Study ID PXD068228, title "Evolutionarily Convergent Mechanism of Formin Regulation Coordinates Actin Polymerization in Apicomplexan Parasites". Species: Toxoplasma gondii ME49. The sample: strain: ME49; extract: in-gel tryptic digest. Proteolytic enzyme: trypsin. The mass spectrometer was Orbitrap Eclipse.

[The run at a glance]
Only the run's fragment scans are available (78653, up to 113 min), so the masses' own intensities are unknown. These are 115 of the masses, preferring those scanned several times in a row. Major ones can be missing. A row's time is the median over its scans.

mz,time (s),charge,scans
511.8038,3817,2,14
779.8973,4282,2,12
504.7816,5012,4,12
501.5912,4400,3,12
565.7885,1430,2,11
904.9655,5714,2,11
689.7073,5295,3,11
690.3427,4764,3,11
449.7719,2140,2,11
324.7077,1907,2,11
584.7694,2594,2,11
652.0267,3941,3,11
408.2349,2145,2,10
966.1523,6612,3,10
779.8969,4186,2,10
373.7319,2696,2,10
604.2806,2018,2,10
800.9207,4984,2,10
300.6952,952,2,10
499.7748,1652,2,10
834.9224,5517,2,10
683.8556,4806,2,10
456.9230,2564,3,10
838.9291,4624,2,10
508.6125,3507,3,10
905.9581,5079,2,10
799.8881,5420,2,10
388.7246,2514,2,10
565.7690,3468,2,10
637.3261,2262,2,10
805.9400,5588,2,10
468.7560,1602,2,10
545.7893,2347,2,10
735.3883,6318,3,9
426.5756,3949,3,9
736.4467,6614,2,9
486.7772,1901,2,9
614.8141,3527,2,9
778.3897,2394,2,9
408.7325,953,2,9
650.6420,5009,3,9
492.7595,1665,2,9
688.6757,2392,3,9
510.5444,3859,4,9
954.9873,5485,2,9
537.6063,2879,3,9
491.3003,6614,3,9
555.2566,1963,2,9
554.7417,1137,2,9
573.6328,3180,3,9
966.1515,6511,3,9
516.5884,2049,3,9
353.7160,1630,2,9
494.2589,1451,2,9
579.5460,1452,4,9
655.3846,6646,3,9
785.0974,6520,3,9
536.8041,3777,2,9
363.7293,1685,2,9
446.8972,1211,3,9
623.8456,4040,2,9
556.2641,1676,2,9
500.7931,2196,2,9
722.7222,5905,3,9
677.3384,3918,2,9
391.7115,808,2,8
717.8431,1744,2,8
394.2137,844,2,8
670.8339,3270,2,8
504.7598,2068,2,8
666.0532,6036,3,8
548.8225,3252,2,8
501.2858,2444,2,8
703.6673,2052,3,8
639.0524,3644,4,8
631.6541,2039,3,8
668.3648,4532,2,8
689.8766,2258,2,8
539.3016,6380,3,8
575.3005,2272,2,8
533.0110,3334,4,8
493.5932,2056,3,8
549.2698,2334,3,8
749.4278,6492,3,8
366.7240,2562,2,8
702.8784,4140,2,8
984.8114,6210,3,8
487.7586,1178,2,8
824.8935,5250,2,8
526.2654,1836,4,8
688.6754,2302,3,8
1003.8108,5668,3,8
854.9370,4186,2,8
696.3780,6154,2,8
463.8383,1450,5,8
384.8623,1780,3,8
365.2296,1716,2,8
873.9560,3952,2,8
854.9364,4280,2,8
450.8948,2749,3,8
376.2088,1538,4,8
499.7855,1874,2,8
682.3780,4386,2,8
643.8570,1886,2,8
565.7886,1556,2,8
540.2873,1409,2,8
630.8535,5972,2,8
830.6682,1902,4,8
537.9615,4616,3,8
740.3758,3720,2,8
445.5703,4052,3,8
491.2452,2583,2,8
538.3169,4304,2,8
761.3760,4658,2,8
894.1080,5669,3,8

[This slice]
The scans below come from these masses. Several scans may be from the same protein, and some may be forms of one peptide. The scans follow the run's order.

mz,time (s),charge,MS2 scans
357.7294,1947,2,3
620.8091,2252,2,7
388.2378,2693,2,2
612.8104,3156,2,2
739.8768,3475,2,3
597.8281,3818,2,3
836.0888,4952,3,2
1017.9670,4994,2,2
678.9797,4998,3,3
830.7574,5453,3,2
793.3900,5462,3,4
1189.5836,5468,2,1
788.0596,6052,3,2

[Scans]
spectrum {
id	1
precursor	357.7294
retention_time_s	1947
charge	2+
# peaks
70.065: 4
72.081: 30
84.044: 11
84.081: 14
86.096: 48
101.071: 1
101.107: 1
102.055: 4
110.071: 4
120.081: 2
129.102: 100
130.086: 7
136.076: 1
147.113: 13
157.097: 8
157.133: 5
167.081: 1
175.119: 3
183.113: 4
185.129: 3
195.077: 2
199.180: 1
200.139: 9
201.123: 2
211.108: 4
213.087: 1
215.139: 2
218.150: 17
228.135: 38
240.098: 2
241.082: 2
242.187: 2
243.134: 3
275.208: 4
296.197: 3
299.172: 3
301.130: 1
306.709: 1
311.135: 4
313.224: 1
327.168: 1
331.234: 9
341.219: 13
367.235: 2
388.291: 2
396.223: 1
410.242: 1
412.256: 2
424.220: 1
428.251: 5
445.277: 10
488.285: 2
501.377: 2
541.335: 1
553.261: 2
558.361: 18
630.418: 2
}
Sequences that fit:
1. GVLNLAK | 85%
Protein: K Homology domain-containing protein (TGRH88_030080, A0A7J6K9D9)
Peaks accounted for:
129.102 a(2)
86.096 imm(L/I)
228.135 int(LN)
72.081 imm(V)
558.361 y(5)
218.150 y(2)
84.081 imm(K-NH3)
341.219 int(LNL)
147.113 y(1)
445.277 y(4)
200.139 y(2)-H2O
331.234 y(3)
157.097 b(2)
130.086 y(1)-NH3
157.133 int(LA-CO)
428.251 y(4)-NH3
299.172 int(NLA)
185.129 int(LA)
201.123 y(2)-NH3
412.256 int(LNLA)
242.187 a(3)
313.224 y(3)-H2O
101.107 imm(K)
541.335 y(5)-NH3

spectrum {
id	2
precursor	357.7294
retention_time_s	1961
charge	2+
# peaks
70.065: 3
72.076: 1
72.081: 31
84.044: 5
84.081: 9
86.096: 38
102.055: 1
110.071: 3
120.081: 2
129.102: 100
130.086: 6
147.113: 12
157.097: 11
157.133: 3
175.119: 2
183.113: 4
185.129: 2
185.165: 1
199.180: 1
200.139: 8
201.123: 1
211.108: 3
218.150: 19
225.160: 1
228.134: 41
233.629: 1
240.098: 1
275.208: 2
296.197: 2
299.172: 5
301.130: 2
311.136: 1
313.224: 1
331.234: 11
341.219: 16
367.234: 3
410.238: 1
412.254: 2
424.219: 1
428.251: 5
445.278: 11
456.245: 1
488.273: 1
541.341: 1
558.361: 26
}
Same precursor as scan 1 and at about the same time. Shared peaks include that scan's b(2), y(1), y(2), y(3), y(4) and y(5).
Sequences that fit:
1. GVLNLAK | 90%
Protein: K Homology domain-containing protein (TGRH88_030080, A0A7J6K9D9)
Peaks accounted for:
129.102 a(2)
228.134 int(LN)
86.096 imm(L/I)
72.081 imm(V)
558.361 y(5)
218.150 y(2)
341.219 int(LNL)
147.113 y(1)
445.278 y(4)
331.234 y(3)
157.097 b(2)
84.081 imm(K-NH3)
200.139 y(2)-H2O
130.086 y(1)-NH3
299.172 int(NLA)
428.251 y(4)-NH3
157.133 int(LA-CO)
185.129 int(LA)
412.254 int(LNLA)
201.123 y(2)-NH3
313.224 y(3)-H2O

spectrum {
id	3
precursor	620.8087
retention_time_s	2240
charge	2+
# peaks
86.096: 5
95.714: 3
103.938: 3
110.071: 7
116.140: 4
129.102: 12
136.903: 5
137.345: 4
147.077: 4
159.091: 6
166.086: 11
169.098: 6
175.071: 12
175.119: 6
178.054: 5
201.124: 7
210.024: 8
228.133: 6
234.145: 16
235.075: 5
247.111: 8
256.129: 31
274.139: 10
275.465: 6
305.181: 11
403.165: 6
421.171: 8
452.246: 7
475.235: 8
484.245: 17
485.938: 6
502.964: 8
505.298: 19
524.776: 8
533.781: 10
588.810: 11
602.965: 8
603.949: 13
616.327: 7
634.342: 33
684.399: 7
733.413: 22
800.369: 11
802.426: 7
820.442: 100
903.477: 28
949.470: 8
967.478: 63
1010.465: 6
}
Sequences that fit:
1. SSVM(ox)SVESLASK | 99%
Protein: K Homology domain-containing protein (TGRH88_030080, A0A7J6K9D9)
Peaks accounted for:
820.442 y(8)
967.478 y(9)
634.342 y(6)
256.129 b(3)-H2O
903.477 y(9)-CH4SO
733.413 y(7)
505.298 y(5)
484.245 y(9)^2
234.145 y(2)
175.071 b(2)
129.102 y(1)-H2O
305.181 y(3)
588.810 parent-CH4SO^2
274.139 b(3)
533.781 y(10)^2
475.235 y(9)-H2O^2
421.171 b(4)
247.111 int(VM(ox))
949.470 y(9)-H2O
524.776 y(10)-H2O^2
616.327 y(6)-H2O
452.246 y(9)-CH4SO^2
201.124 int(SL)
802.426 y(8)-H2O
403.165 b(4)-H2O
86.096 imm(L/I)
235.075 int(M(ox)S)
147.077 a(2)

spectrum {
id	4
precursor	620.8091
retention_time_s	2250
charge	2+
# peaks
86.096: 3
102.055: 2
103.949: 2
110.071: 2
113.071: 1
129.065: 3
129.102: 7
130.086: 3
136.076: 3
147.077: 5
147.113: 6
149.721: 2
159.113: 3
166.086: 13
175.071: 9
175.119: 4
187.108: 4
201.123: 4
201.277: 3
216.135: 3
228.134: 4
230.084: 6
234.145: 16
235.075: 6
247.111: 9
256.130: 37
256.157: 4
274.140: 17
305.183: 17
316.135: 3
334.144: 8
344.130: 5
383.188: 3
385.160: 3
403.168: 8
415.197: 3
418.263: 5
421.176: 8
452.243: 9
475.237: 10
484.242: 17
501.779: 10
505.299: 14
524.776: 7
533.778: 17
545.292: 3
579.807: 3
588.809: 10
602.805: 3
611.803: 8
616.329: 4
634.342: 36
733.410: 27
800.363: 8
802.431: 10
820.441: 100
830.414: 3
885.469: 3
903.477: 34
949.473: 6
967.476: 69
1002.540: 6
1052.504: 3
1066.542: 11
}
The same precursor as scan 3 and at about the same time. Shared peaks include that scan's y(3), y(5), y(6), y(7), y(8), y(9), y(9)^2 and y(10)^2.
Sequences that fit:
1. SSVM(ox)SVESLASK | 99%
Protein: K Homology domain-containing protein (TGRH88_030080, A0A7J6K9D9)
Peaks accounted for:
820.441 y(8)
967.476 y(9)
256.130 b(3)-H2O
634.342 y(6)
903.477 y(9)-CH4SO
733.410 y(7)
484.242 y(9)^2
533.778 y(10)^2
274.140 b(3)
305.183 y(3)
234.145 y(2)
505.299 y(5)
1066.542 y(10)
501.779 y(10)-CH4SO^2
588.809 parent-CH4SO^2
802.431 y(8)-H2O
475.237 y(9)-H2O^2
175.071 b(2)
247.111 int(VM(ox))
452.243 y(9)-CH4SO^2
334.144 int(SVM(ox))
611.803 parent-H2O^2
421.176 b(4)
403.168 b(4)-H2O
129.102 y(1)-H2O
524.776 y(10)-H2O^2
235.075 int(M(ox)S)
147.113 y(1)
949.473 y(9)-H2O
147.077 a(2)
418.263 y(4)
187.108 int(SV)
616.329 y(6)-H2O
201.123 int(SL)
316.135 int(SVM(ox)-H2O)
159.113 int(SV-CO)
86.096 imm(L/I)
130.086 y(1)-NH3
216.135 y(2)-H2O
102.055 imm(E)

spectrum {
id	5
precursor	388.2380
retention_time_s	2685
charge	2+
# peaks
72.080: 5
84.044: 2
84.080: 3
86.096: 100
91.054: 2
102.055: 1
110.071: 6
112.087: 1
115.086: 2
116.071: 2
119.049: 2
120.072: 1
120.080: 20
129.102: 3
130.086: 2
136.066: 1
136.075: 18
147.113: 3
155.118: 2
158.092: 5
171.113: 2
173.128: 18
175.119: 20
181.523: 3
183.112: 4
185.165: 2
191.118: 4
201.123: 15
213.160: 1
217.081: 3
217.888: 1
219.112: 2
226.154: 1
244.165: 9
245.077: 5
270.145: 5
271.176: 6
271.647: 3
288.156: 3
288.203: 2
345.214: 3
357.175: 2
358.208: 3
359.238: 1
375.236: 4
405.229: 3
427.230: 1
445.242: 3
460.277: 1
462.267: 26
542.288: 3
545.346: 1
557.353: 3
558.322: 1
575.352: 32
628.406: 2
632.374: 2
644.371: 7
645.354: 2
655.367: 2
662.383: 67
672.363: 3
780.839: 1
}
Sequences that fit:
1. ISLSSLR | 50%
2. LSLSSLR | 50%
Protein: K Homology domain-containing protein (TGRH88_030080, A0A7J6K9D9)
Peaks accounted for, assuming the first:
86.096 imm(L/I)
662.383 y(6)
575.352 y(5)
462.267 y(4)
175.119 y(1)
173.128 a(2)
201.123 b(2)
644.371 y(6)-H2O
271.176 y(2)-NH3
270.145 int(SLS-H2O)
158.092 y(1)-NH3
375.236 y(3)
183.112 b(2)-H2O
358.208 y(3)-NH3
445.242 y(4)-NH3
288.156 int(SLS)
288.203 y(2)
645.354 y(6)-NH3
112.087 imm(R-NH3)
558.322 y(5)-NH3

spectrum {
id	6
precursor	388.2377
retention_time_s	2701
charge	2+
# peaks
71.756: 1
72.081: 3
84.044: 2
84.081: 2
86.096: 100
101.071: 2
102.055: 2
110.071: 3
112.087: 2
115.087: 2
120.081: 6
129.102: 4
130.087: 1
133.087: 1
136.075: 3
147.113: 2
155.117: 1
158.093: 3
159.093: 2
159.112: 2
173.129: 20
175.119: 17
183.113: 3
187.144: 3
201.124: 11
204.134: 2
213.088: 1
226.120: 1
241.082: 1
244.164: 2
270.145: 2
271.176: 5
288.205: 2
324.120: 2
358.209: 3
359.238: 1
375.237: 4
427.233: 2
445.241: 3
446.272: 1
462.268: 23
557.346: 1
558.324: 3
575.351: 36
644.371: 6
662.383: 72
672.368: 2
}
Sequences that fit:
1. ISLSSLR | 50%
2. LSLSSLR | 50%
Protein: K Homology domain-containing protein (TGRH88_030080, A0A7J6K9D9)
Peaks accounted for, assuming the first:
86.096 imm(L/I)
662.383 y(6)
575.351 y(5)
462.268 y(4)
173.129 a(2)
175.119 y(1)
201.124 b(2)
644.371 y(6)-H2O
271.176 y(2)-NH3
375.237 y(3)
445.241 y(4)-NH3
358.209 y(3)-NH3
183.113 b(2)-H2O
558.324 y(5)-NH3
158.093 y(1)-NH3
288.205 y(2)
112.087 imm(R-NH3)
557.346 y(5)-H2O

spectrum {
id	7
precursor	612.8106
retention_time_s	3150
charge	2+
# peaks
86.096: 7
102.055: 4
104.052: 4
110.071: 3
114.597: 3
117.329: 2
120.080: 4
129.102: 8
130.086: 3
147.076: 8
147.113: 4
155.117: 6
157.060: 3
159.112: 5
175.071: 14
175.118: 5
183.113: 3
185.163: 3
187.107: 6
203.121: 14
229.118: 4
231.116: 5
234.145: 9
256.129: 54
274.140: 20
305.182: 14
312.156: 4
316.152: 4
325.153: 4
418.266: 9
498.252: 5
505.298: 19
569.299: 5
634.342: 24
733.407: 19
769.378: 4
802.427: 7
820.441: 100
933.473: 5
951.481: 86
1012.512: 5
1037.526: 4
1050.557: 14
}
Against scan 3, this peptide measures about 16.00 Da lighter. Recurring here: that scan's b(2), b(3), y(2), y(3), y(5), y(6), y(7) and y(8). Moved by the same mass: scan 3's y(9) to 951.481.
Sequences that fit:
1. SSVMSVESLASK | 99%
Protein: K Homology domain-containing protein (TGRH88_030080, A0A7J6K9D9)
Peaks accounted for:
820.441 y(8)
951.481 y(9)
256.129 b(3)-H2O
634.342 y(6)
274.140 b(3)
733.407 y(7)
505.298 y(5)
305.182 y(3)
175.071 b(2)
1050.557 y(10)
203.121 int(VM-CO)
234.145 y(2)
418.266 y(4)
147.076 a(2)
129.102 y(1)-H2O
802.427 y(8)-H2O
86.096 imm(L/I)
187.107 int(SV)
933.473 y(9)-H2O
159.112 int(SV-CO)
569.299 y(11)^2
231.116 int(VM)
104.052 imm(M)
316.152 int(SVE)
229.118 int(VE)
102.055 imm(E)
147.113 y(1)
157.060 b(2)-H2O
130.086 y(1)-NH3

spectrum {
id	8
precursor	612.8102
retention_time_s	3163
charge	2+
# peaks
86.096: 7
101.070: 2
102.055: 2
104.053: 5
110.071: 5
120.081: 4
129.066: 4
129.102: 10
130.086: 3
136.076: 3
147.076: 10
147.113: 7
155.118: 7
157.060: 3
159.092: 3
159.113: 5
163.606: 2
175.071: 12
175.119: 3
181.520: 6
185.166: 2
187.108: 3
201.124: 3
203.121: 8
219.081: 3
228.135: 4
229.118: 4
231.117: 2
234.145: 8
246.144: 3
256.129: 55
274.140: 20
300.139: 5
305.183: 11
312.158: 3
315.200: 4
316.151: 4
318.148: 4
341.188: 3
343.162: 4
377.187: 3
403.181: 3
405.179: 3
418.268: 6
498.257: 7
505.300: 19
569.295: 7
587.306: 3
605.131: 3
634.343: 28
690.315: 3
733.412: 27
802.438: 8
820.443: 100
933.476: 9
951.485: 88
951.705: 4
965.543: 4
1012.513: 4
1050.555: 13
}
The same precursor as scan 7 and at about the same time. The peaks in common include scan 7's y(4), y(5), y(6), y(7), y(8), y(9), y(10) and y(11)^2.
Sequences that fit:
1. SSVMSVESLASK | 99%
Protein: K Homology domain-containing protein (TGRH88_030080, A0A7J6K9D9)
Peaks accounted for:
820.443 y(8)
951.485 y(9)
256.129 b(3)-H2O
634.343 y(6)
733.412 y(7)
274.140 b(3)
505.300 y(5)
1050.555 y(10)
175.071 b(2)
305.183 y(3)
147.076 a(2)
129.102 y(1)-H2O
933.476 y(9)-H2O
234.145 y(2)
203.121 int(VM-CO)
802.438 y(8)-H2O
147.113 y(1)
569.295 y(11)^2
86.096 imm(L/I)
418.268 y(4)
159.113 int(SV-CO)
104.053 imm(M)
300.139 int(SVM-H2O)
318.148 int(SVM)
229.118 int(VE)
316.151 int(SVE)
187.108 int(SV)
219.081 int(MS)
403.181 int(SVES)
157.060 b(2)-H2O
377.187 a(4)
246.144 a(3)
130.086 y(1)-NH3
405.179 b(4)
201.124 int(SL)
231.117 int(VM)
102.055 imm(E)

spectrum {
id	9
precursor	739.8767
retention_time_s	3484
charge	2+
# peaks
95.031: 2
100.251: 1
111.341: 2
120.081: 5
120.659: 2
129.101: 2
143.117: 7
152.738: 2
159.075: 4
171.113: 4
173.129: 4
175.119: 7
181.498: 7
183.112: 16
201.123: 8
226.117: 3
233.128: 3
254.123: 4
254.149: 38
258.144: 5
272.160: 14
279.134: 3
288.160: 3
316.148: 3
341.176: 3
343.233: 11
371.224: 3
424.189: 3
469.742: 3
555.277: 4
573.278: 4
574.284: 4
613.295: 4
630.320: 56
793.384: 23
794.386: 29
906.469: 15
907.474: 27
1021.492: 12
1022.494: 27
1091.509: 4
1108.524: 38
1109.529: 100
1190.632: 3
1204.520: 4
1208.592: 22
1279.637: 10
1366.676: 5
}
Sequences that fit:
1. LSAVSDLYPQTER | 99%
Protein: K Homology domain-containing protein (TGRH88_030080, A0A7J6K9D9)
Peaks accounted for:
630.320 y(5)
1108.524 y(9)
254.149 b(3)-H2O
793.384 y(6)
183.112 b(2)-H2O
906.469 y(7)
272.160 b(3)
1021.492 y(8)
343.233 a(4)
201.123 b(2)
143.117 int(AV-CO)
175.119 y(1)
258.144 int(SAV)
613.295 y(5)-NH3
173.129 a(2)
555.277 b(6)-H2O
159.075 int(SA)
171.113 int(AV)
371.224 b(4)
316.148 int(SDL)
226.117 int(PQ)

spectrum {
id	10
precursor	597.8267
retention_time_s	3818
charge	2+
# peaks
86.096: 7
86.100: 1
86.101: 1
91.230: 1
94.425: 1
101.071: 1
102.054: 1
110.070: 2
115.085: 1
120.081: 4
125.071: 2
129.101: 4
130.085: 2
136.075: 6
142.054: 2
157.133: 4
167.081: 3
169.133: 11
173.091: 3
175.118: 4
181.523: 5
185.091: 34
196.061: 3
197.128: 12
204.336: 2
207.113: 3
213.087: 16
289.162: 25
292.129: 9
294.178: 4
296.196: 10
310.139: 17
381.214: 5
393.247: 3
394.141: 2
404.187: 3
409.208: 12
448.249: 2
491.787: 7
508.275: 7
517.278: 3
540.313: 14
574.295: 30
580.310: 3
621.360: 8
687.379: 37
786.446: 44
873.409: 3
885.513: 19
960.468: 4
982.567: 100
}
Sequences that fit:
1. DPPVVLGIDNR | 99%
Protein: K Homology domain-containing protein (TGRH88_030080, A0A7J6K9D9)
Peaks accounted for:
982.567 y(9)
786.446 y(7)
687.379 y(6)
185.091 a(2)
574.295 y(5)
289.162 y(2)
885.513 y(8)
310.139 b(3)
213.087 b(2)
540.313 y(10)^2
409.208 b(4)
197.128 int(PV)
169.133 int(PV-CO)
296.196 int(PVV)
292.129 b(3)-H2O
621.360 b(6)
508.275 b(5)
491.787 y(9)^2
86.096 imm(L/I)
381.214 a(4)
175.118 y(1)
404.187 y(3)
393.247 int(PPVV)
517.278 y(4)

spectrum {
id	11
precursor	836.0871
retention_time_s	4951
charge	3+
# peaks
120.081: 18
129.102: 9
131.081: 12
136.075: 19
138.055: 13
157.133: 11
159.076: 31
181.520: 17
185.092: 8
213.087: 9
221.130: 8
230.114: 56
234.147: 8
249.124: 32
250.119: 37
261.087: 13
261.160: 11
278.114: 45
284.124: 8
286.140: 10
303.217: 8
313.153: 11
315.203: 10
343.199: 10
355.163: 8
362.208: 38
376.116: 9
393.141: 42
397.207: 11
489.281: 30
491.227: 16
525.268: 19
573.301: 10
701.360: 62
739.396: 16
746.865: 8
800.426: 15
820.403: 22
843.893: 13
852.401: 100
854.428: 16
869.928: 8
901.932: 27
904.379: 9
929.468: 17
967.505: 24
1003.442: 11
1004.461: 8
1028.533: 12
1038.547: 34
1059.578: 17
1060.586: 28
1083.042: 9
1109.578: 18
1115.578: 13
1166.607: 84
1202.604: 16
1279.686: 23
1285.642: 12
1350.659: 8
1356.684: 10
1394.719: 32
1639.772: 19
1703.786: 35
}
Sequences that fit:
1. SAAITFLVPDAAM(ox)SSVEVPDGERK | 99%
Protein: K Homology domain-containing protein (TGRH88_030080, A0A7J6K9D9)
Peaks accounted for:
852.401 y(16)^2
701.360 y(6)
230.114 b(3)
393.141 int(AM(ox)SS)
362.208 int(ITF)
1703.786 y(16)
159.076 b(2)
489.281 y(4)
901.932 y(17)^2
820.403 y(16)-CH4SO^2
120.081 imm(F)
929.468 y(8)
1202.604 y(11)
800.426 y(7)
843.893 y(16)-NH3^2
1115.578 y(10)
1285.642 y(12)-CH4SO
131.081 a(2)
1028.533 y(9)
315.203 a(4)
343.199 b(4)
1356.684 y(13)-CH4SO
573.301 b(6)-H2O
129.102 y(1)-H2O
355.163 int(PDAA)
284.124 int(PDA)
303.217 y(2)

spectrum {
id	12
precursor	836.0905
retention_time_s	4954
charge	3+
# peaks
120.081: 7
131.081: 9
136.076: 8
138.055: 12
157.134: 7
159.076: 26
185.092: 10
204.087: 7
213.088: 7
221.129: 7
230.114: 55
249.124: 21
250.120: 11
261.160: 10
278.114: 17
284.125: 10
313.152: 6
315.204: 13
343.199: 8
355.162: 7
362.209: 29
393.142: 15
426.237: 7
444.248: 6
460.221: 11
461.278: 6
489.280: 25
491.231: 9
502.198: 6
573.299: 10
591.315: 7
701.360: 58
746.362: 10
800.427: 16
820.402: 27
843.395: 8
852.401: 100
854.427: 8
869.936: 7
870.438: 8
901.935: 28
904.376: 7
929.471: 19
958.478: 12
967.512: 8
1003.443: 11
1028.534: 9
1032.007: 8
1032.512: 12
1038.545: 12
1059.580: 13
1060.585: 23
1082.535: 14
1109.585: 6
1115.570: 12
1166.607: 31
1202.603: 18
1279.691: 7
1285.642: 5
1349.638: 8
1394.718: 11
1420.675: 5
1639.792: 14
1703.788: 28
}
The same precursor as scan 11 and at about the same time. Recurring here: scan 11's y(7), y(8), y(9), y(10), y(11), y(16), y(16)^2 and y(17)^2.
Sequences that fit:
1. SAAITFLVPDAAM(ox)SSVEVPDGERK | 99%
Protein: K Homology domain-containing protein (TGRH88_030080, A0A7J6K9D9)
Peaks accounted for:
852.401 y(16)^2
701.360 y(6)
230.114 b(3)
362.209 int(ITF)
901.935 y(17)^2
1703.788 y(16)
820.402 y(16)-CH4SO^2
159.076 b(2)
489.280 y(4)
249.124 int(TF)
929.471 y(8)
1202.603 y(11)
800.427 y(7)
393.142 int(AM(ox)SS)
1082.535 y(20)^2
1639.792 y(16)-CH4SO
315.204 a(4)
1032.512 y(19)^2 M+1
958.478 y(18)^2
1115.570 y(10)
573.299 b(6)-H2O
185.092 int(PD-CO)
284.125 int(PDA)
261.160 int(FL)
746.362 y(14)^2
131.081 a(2)
1028.534 y(9)
870.438 y(17)-CH4SO^2 M+1
843.395 y(16)-H2O^2
343.199 b(4)
1032.007 y(19)^2
1349.638 y(12)
426.237 b(5)-H2O
591.315 b(6)
120.081 imm(F)
221.129 int(TF-CO)
355.162 int(PDAA)
213.088 int(PD)
869.936 y(17)-CH4SO^2
461.278 int(TFLV)
502.198 int(PDAAM(ox))
444.248 b(5)
1420.675 y(13)
1285.642 y(12)-CH4SO

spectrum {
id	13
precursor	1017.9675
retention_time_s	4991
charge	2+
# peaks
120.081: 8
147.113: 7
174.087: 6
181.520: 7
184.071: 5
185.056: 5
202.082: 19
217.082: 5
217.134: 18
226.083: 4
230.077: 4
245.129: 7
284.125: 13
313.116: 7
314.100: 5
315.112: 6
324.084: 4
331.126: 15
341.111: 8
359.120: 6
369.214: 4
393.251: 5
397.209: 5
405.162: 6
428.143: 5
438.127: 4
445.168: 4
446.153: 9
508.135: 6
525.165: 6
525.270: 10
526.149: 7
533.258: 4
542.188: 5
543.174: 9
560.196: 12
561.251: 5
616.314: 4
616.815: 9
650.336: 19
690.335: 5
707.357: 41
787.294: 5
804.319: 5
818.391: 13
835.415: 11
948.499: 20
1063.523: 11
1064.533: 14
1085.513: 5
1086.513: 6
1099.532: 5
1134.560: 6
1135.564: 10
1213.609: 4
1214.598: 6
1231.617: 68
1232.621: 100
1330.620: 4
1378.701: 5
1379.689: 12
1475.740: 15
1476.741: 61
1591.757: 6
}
Sequences that fit:
1. NSENDPFPADLQGPC(cam)FVK | 99%
Protein: K Homology domain-containing protein (TGRH88_030080, A0A7J6K9D9)
Peaks accounted for:
1232.621 y(11) M+1
1231.617 y(11)
707.357 y(6)
948.499 y(8)
650.336 y(5)
202.082 b(2)
217.134 int(PF-CO)
1475.740 y(13)
331.126 b(3)
1064.533 y(9) M+1
284.125 int(PAD)
818.391 y(7)-NH3
560.196 b(5)
1063.523 y(9)
835.415 y(7)
525.270 int(PADLQ)
446.153 int(SEND)
543.174 b(5)-NH3
341.111 int(END-H2O)
120.081 imm(F)
245.129 int(PF)
313.116 b(3)-H2O
147.113 y(1)
315.112 int(GPC(cam))
1214.598 y(11)-NH3
1134.560 y(10)
405.162 int(PC(cam)F)
174.087 a(2)
359.120 int(END)
428.143 b(4)-NH3
217.082 int(SE)
397.209 int(PADL)
787.294 b(7)-NH3
314.100 b(3)-NH3
804.319 b(7)
542.188 b(5)-H2O
185.056 b(2)-NH3
690.335 y(6)-NH3
184.071 b(2)-H2O
393.251 y(3)
1213.609 y(11)-H2O
616.314 y(11)^2
445.168 b(4)
230.077 int(ND)

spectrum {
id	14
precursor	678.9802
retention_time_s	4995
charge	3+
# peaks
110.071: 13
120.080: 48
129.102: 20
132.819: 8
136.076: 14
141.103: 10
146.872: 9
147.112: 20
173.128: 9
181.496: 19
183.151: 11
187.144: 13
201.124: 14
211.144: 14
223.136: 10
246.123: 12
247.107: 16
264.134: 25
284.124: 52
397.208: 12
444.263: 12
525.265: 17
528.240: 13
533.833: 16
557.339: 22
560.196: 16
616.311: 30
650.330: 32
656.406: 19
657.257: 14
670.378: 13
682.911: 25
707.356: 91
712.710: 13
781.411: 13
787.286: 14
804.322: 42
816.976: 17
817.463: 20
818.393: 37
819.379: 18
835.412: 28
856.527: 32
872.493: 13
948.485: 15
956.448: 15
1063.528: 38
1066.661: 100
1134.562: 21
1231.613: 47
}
The same neutral mass as scan 13, at another charge and at about the same time. The peaks in common include that scan's y(5), y(6), y(7), y(8), y(9), y(10), y(11) and y(11)^2.
Sequences that fit:
1. NSENDPFPADLQGPC(cam)FVK | 99%
Protein: K Homology domain-containing protein (TGRH88_030080, A0A7J6K9D9)
Peaks accounted for:
707.356 y(6)
284.124 int(PAD)
120.080 imm(F)
1231.613 y(11)
804.322 b(7)
1063.528 y(9)
818.393 y(7)-NH3
650.330 y(5)
616.311 y(11)^2
835.412 y(7)
1134.562 y(10)
147.112 y(1)
129.102 y(1)-H2O
525.265 int(PADLQ)
560.196 b(5)
948.485 y(8)
657.257 b(6)
787.286 b(7)-NH3
397.208 int(PADL)

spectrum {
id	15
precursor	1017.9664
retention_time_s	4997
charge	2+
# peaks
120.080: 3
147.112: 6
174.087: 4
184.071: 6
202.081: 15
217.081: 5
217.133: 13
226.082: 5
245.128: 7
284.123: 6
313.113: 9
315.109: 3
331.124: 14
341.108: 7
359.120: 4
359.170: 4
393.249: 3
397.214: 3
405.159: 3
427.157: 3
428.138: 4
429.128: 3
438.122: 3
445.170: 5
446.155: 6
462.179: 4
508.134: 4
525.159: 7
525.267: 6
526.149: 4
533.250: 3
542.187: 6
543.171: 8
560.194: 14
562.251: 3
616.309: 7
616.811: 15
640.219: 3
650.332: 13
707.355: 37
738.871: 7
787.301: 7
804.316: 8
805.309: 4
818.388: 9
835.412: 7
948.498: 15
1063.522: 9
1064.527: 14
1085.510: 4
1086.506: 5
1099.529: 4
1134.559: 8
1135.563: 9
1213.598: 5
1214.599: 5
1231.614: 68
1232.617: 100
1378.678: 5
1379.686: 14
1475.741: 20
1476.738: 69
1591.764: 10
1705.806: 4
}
Same neutral mass as scan 14, in a different charge state and at about the same time. Recurring here: scan 14's y(5), y(6), y(7), y(8), y(9), y(10), y(11) and y(11)^2.
Sequences that fit:
1. NSENDPFPADLQGPC(cam)FVK | 99%
Protein: K Homology domain-containing protein (TGRH88_030080, A0A7J6K9D9)
Peaks accounted for:
1232.617 y(11) M+1
1231.614 y(11)
707.355 y(6)
1475.741 y(13)
202.081 b(2)
948.498 y(8)
331.124 b(3)
560.194 b(5)
650.332 y(5)
217.133 int(PF-CO)
1135.563 y(10) M+1
1063.522 y(9)
818.388 y(7)-NH3
313.113 b(3)-H2O
543.171 b(5)-NH3
804.316 b(7)
1134.559 y(10)
835.412 y(7)
616.309 y(11)^2
245.128 int(PF)
341.108 int(END-H2O)
542.187 b(5)-H2O
284.123 int(PAD)
184.071 b(2)-H2O
525.267 int(PADLQ)
147.112 y(1)
1214.599 y(11)-H2O M+1
445.170 b(4)
1213.598 y(11)-H2O
217.081 int(SE)
1378.678 y(12)
359.120 int(END)
174.087 a(2)
462.179 int(GPC(cam)F)
428.138 b(4)-NH3
427.157 b(4)-H2O
393.249 y(3)
405.159 int(PC(cam)F)
315.109 int(GPC(cam))
120.080 imm(F)
640.219 b(6)-NH3

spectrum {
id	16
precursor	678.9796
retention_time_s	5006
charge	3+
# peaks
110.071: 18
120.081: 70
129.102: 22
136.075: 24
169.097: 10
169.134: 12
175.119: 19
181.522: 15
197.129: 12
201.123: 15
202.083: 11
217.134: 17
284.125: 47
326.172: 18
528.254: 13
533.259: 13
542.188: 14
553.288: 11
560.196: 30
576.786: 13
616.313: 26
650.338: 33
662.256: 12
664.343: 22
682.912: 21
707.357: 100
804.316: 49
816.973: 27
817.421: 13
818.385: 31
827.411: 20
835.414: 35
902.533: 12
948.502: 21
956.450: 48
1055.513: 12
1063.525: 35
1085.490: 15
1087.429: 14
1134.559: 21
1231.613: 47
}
The same neutral mass as scan 15, in a different charge state and at about the same time. Shared peaks include that scan's y(5), y(6), y(7), y(8), y(9), y(10), y(11) and y(11)^2.
Sequences that fit:
1. NSENDPFPADLQGPC(cam)FVK | 99%
Protein: K Homology domain-containing protein (TGRH88_030080, A0A7J6K9D9)
Peaks accounted for:
707.357 y(6)
120.081 imm(F)
804.316 b(7)
1231.613 y(11)
284.125 int(PAD)
835.414 y(7)
1063.525 y(9)
650.338 y(5)
818.385 y(7)-NH3
560.196 b(5)
616.313 y(11)^2
129.102 y(1)-H2O
948.502 y(8)
1134.559 y(10)
1087.429 b(10)
542.188 b(5)-H2O
197.129 y(3)^2
202.083 b(2)
553.288 y(4)
169.097 int(PA)

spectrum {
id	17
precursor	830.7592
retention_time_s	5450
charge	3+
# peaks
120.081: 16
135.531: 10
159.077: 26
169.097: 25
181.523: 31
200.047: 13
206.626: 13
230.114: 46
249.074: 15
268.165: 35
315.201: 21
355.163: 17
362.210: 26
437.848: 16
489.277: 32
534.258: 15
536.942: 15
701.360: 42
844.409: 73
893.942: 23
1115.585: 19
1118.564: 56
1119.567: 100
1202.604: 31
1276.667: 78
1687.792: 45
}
Compared with scan 11, this peptide measures about 15.98 Da lighter. Shared peaks include that scan's b(2), b(3), y(4), y(6), y(10) and y(11). Shifted by that mass, divided by the ion's charge: scan 11's y(16) to 1687.792, y(16)^2 to 844.409, y(17)^2 to 893.942.
Sequences that fit:
1. SAAITFLVPDAAMSSVEVPDGERK | 90%
Protein: K Homology domain-containing protein (TGRH88_030080, A0A7J6K9D9)
Peaks accounted for:
844.409 y(16)^2
230.114 b(3)
1687.792 y(16)
701.360 y(6)
489.277 y(4)
1202.604 y(11)
159.077 b(2)
362.210 int(ITF)
893.942 y(17)^2
1115.585 y(10)
355.163 int(PDAA)
120.081 imm(F)

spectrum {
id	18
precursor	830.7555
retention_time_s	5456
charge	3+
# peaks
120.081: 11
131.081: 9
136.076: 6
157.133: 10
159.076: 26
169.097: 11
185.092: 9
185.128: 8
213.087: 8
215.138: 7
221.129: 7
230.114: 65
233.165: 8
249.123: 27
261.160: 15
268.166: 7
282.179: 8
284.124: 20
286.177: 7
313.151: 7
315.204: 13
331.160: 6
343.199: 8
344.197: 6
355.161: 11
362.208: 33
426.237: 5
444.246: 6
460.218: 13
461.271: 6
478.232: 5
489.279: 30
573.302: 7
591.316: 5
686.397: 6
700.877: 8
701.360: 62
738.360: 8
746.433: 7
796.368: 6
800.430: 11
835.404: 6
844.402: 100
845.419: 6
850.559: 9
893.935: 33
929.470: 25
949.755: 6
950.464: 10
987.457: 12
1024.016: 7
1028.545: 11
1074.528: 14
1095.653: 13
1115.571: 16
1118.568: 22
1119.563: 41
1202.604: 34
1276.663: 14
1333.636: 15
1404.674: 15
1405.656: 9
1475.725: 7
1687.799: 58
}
The same precursor as scan 17 and at about the same time. Shared peaks include that scan's b(3), y(4), y(6), y(10), y(11), y(16), y(16)^2 and y(17)^2.
Sequences that fit:
1. SAAITFLVPDAAMSSVEVPDGERK | 99%
Protein: K Homology domain-containing protein (TGRH88_030080, A0A7J6K9D9)
Peaks accounted for:
844.402 y(16)^2
230.114 b(3)
701.360 y(6)
1687.799 y(16)
1202.604 y(11)
362.208 int(ITF)
893.935 y(17)^2
489.279 y(4)
249.123 int(TF)
159.076 b(2)
929.470 y(8)
284.124 int(PDA)
1115.571 y(10)
1333.636 y(12)
1404.674 y(13)
261.160 int(FL)
1074.528 y(20)^2
315.204 a(4)
120.081 imm(F)
1028.545 y(9)
355.161 int(PDAA)
800.430 y(7)
157.133 int(AI-CO)
185.092 int(PD-CO)
131.081 a(2)
738.360 y(14)^2
213.087 int(PD)
233.165 int(FL-CO)
343.199 b(4)
185.128 int(AI)
268.166 int(AIT-H2O)
1024.016 y(19)^2
221.129 int(TF-CO)
573.302 b(6)-H2O
1475.725 y(14)
215.138 int(IT)
286.177 int(AIT)
686.397 b(7)-H2O
444.246 b(5)
344.197 int(ITF-H2O)
835.404 y(16)-H2O^2
591.316 b(6)
426.237 b(5)-H2O

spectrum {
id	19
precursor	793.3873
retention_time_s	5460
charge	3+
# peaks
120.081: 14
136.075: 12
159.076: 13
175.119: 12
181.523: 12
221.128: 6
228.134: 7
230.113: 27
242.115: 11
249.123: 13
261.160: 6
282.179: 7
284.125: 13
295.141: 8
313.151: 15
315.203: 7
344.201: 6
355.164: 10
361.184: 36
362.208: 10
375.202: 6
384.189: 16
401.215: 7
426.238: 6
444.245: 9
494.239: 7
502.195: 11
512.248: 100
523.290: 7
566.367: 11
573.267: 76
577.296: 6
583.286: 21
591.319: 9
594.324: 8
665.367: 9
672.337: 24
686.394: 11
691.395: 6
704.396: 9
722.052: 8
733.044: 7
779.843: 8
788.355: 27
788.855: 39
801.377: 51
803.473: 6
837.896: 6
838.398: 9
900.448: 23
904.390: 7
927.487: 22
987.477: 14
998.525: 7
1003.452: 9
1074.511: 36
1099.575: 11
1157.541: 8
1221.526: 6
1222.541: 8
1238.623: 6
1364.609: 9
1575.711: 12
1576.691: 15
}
Compared with scan 11, the neutral mass is about 128.10 Da lighter. Shared peaks include that scan's b(2) and b(3). Moved by the same mass: that scan's y(2) to 175.119 (y(1) here), y(4) to 361.184 (y(3) here), y(6) to 573.267 (y(5) here), y(7) to 672.337 (y(6) here), y(8) to 801.377 (y(7) here).
Sequences that fit:
1. SAAITFLVPDAAM(ox)SSVEVPDGER | 99%
Protein: K Homology domain-containing protein (TGRH88_030080, A0A7J6K9D9)
Peaks accounted for:
573.267 y(5)
801.377 y(7)
788.855 y(15)^2 M+1
361.184 y(3)
1074.511 y(10)
788.355 y(15)^2
230.113 b(3)
672.337 y(6)
900.448 y(8)
120.081 imm(F)
987.477 y(9)
159.076 b(2)
284.125 int(PDA)
249.123 int(TF)
175.119 y(1)
1575.711 y(15)
686.394 b(7)-H2O
502.195 int(PDAAM(ox))
355.164 int(PDAA)
362.208 int(ITF)
704.396 b(7)
591.319 b(6)
444.245 b(5)
838.398 y(16)^2 M+1
779.843 y(15)-NH3^2
1157.541 y(11)-CH4SO
494.239 y(9)^2
803.473 b(8)
1221.526 y(11)
837.896 y(16)^2
221.128 int(TF-CO)
344.201 int(ITF-H2O)
261.160 int(FL)
426.238 b(5)-H2O

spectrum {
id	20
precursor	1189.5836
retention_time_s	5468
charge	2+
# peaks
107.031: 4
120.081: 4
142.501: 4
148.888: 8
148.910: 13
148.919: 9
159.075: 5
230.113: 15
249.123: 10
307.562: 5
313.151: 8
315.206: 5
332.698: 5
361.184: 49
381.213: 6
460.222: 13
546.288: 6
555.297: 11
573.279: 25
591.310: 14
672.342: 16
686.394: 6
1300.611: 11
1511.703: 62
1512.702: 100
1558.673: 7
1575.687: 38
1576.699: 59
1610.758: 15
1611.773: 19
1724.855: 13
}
The same neutral mass as scan 19, at another charge and at about the same time. The peaks in common include scan 19's b(2), b(3), b(6), y(3), y(6) and y(15).
Sequences that fit:
1. SAAITFLVPDAAM(ox)SSVEVPDGER | 90%
Protein: K Homology domain-containing protein (TGRH88_030080, A0A7J6K9D9)
Peaks accounted for:
1576.699 y(15) M+1
361.184 y(3)
1575.687 y(15)
1611.773 y(16)-CH4SO M+1
672.342 y(6)
1610.758 y(16)-CH4SO
230.113 b(3)
591.310 b(6)
1558.673 y(15)-NH3
686.394 b(7)-H2O
159.075 b(2)
120.081 imm(F)

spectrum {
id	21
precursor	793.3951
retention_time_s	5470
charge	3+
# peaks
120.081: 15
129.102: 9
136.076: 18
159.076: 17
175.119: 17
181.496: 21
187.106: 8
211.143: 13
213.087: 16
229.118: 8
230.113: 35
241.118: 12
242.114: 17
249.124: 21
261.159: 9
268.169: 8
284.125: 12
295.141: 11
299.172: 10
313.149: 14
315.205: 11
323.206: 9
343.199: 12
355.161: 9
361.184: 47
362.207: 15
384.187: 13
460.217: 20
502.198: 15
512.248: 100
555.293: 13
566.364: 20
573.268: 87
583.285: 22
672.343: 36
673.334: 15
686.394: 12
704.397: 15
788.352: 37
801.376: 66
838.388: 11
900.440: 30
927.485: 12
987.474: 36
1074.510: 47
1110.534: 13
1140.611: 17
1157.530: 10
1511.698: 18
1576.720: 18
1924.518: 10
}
The same neutral mass as scan 20, at another charge and at about the same time. Shared peaks include scan 20's b(2), b(3), y(3) and y(6).
Sequences that fit:
1. SAAITFLVPDAAM(ox)SSVEVPDGER | 90%
Protein: K Homology domain-containing protein (TGRH88_030080, A0A7J6K9D9)
Peaks accounted for:
573.268 y(5)
801.376 y(7)
361.184 y(3)
1074.510 y(10)
788.352 y(15)^2
672.343 y(6)
987.474 y(9)
230.113 b(3)
900.440 y(8)
249.124 int(TF)
1511.698 y(15)-CH4SO
175.119 y(1)
159.076 b(2)
213.087 int(PD)
704.397 b(7)
120.081 imm(F)
502.198 int(PDAAM(ox))
362.207 int(ITF)
1110.534 y(21)^2
343.199 b(4)
284.125 int(PDA)
686.394 b(7)-H2O
315.205 a(4)
261.159 int(FL)
355.161 int(PDAA)
187.106 int(SV)
229.118 int(VE)

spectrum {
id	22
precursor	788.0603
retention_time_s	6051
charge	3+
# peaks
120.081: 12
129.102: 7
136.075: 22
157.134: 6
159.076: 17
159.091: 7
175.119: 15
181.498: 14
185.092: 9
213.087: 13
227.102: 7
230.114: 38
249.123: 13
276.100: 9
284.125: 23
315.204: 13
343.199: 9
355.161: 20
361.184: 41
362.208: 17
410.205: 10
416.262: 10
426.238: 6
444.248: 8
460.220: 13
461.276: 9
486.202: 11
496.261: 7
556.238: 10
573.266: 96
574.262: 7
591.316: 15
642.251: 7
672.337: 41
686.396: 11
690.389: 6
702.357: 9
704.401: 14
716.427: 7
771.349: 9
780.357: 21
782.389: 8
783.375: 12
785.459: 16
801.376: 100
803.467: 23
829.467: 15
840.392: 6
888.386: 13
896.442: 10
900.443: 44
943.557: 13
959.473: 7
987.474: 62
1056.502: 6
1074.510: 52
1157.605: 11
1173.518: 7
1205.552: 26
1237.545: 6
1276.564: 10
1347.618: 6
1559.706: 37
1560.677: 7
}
Compared with scan 19, this peptide measures about 15.98 Da lighter. Recurring here: scan 19's y(1), y(3), y(5), y(6), y(7), y(8), y(9) and y(10). Moved by the same mass, divided by the ion's charge: scan 19's y(11) to 1205.552, y(15) to 1559.706, y(15)^2 to 780.357.
Sequences that fit:
1. SAAITFLVPDAAMSSVEVPDGER | 99%
Protein: K Homology domain-containing protein (TGRH88_030080, A0A7J6K9D9)
Peaks accounted for:
801.376 y(7)
573.266 y(5)
987.474 y(9)
1074.510 y(10)
900.443 y(8)
672.337 y(6)
361.184 y(3)
230.114 b(3)
1559.706 y(15)
1205.552 y(11)
284.125 int(PDA)
803.467 b(8)
780.357 y(15)^2
355.161 int(PDAA)
362.208 int(ITF)
159.076 b(2)
785.459 b(8)-H2O
175.119 y(1)
591.316 b(6)
704.401 b(7)
249.123 int(TF)
213.087 int(PD)
315.204 a(4)
120.081 imm(F)
783.375 y(7)-H2O
686.396 b(7)-H2O
486.202 int(PDAAM)
556.238 y(5)-NH3
343.199 b(4)
461.276 int(TFLV)
185.092 int(PD-CO)
771.349 y(15)-H2O^2
444.248 b(5)
782.389 parent-NH3^3
1347.618 y(13)
426.238 b(5)-H2O
1056.502 y(10)-H2O

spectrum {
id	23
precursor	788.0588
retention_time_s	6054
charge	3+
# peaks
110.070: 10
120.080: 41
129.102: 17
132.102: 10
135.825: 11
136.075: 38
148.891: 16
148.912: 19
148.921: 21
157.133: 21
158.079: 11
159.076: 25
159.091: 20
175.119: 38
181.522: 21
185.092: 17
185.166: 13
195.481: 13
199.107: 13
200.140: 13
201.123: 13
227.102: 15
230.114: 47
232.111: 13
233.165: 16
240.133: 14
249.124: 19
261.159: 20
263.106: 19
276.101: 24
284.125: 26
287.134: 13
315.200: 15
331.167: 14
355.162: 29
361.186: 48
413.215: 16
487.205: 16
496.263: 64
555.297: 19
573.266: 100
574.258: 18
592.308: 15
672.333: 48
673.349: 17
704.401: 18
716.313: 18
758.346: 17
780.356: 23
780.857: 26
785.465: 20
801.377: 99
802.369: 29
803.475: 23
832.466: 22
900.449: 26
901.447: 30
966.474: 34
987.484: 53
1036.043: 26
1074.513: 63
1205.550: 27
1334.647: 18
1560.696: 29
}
Same precursor as scan 22 and at about the same time. The peaks in common include that scan's y(5), y(6), y(7), y(8), y(9), y(10), y(11) and y(15)^2.
Sequences that fit:
1. SAAITFLVPDAAMSSVEVPDGER | 99%
Protein: K Homology domain-containing protein (TGRH88_030080, A0A7J6K9D9)
Peaks accounted for:
573.266 y(5)
801.377 y(7)
1074.513 y(10)
987.484 y(9)
672.333 y(6)
361.186 y(3)
230.114 b(3)
120.080 imm(F)
175.119 y(1)
901.447 y(8) M+1
355.162 int(PDAA)
1205.550 y(11)
780.857 y(15)^2 M+1
284.125 int(PDA)
900.449 y(8)
159.076 b(2)
780.356 y(15)^2
803.475 b(8)
785.465 b(8)-H2O
261.159 int(FL)
249.124 int(TF)
704.401 b(7)
233.165 int(FL-CO)
287.134 y(5)^2

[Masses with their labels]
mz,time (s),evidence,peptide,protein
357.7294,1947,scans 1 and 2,GVLNLAK,K Homology domain-containing protein (A0A7J6K9D9)
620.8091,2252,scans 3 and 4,SSVM(ox)SVESLASK,K Homology domain-containing protein (A0A7J6K9D9)
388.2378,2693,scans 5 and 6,ISLSSLR (I or L uncertain),K Homology domain-containing protein (A0A7J6K9D9)
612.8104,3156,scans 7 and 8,SSVMSVESLASK,K Homology domain-containing protein (A0A7J6K9D9)
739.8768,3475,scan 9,LSAVSDLYPQTER,K Homology domain-containing protein (A0A7J6K9D9)
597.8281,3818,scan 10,DPPVVLGIDNR,K Homology domain-containing protein (A0A7J6K9D9)
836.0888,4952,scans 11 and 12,SAAITFLVPDAAM(ox)SSVEVPDGERK,K Homology domain-containing protein (A0A7J6K9D9)
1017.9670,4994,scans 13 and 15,NSENDPFPADLQGPC(cam)FVK,K Homology domain-containing protein (A0A7J6K9D9)
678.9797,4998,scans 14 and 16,NSENDPFPADLQGPC(cam)FVK,K Homology domain-containing protein (A0A7J6K9D9)
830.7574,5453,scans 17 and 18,SAAITFLVPDAAMSSVEVPDGERK,K Homology domain-containing protein (A0A7J6K9D9)
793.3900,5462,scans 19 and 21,SAAITFLVPDAAM(ox)SSVEVPDGER,K Homology domain-containing protein (A0A7J6K9D9)
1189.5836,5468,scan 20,SAAITFLVPDAAM(ox)SSVEVPDGER,K Homology domain-containing protein (A0A7J6K9D9)
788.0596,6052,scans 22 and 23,SAAITFLVPDAAMSSVEVPDGER,K Homology domain-containing protein (A0A7J6K9D9)

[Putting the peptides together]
- Scans 1, 2, 3, 4, 5, 6, 7, 8, 9, 10, 11, 12, 13, 14, 15, 16, 17, 18, 19, 20, 21, 22 and 23: 8 peptides of K Homology domain-containing protein (TGRH88_030080, A0A7J6K9D9). These scans cover residues 158-164, 358-369, 439-456, 463-480, 488-500 and 533-556 of its 1275 residues.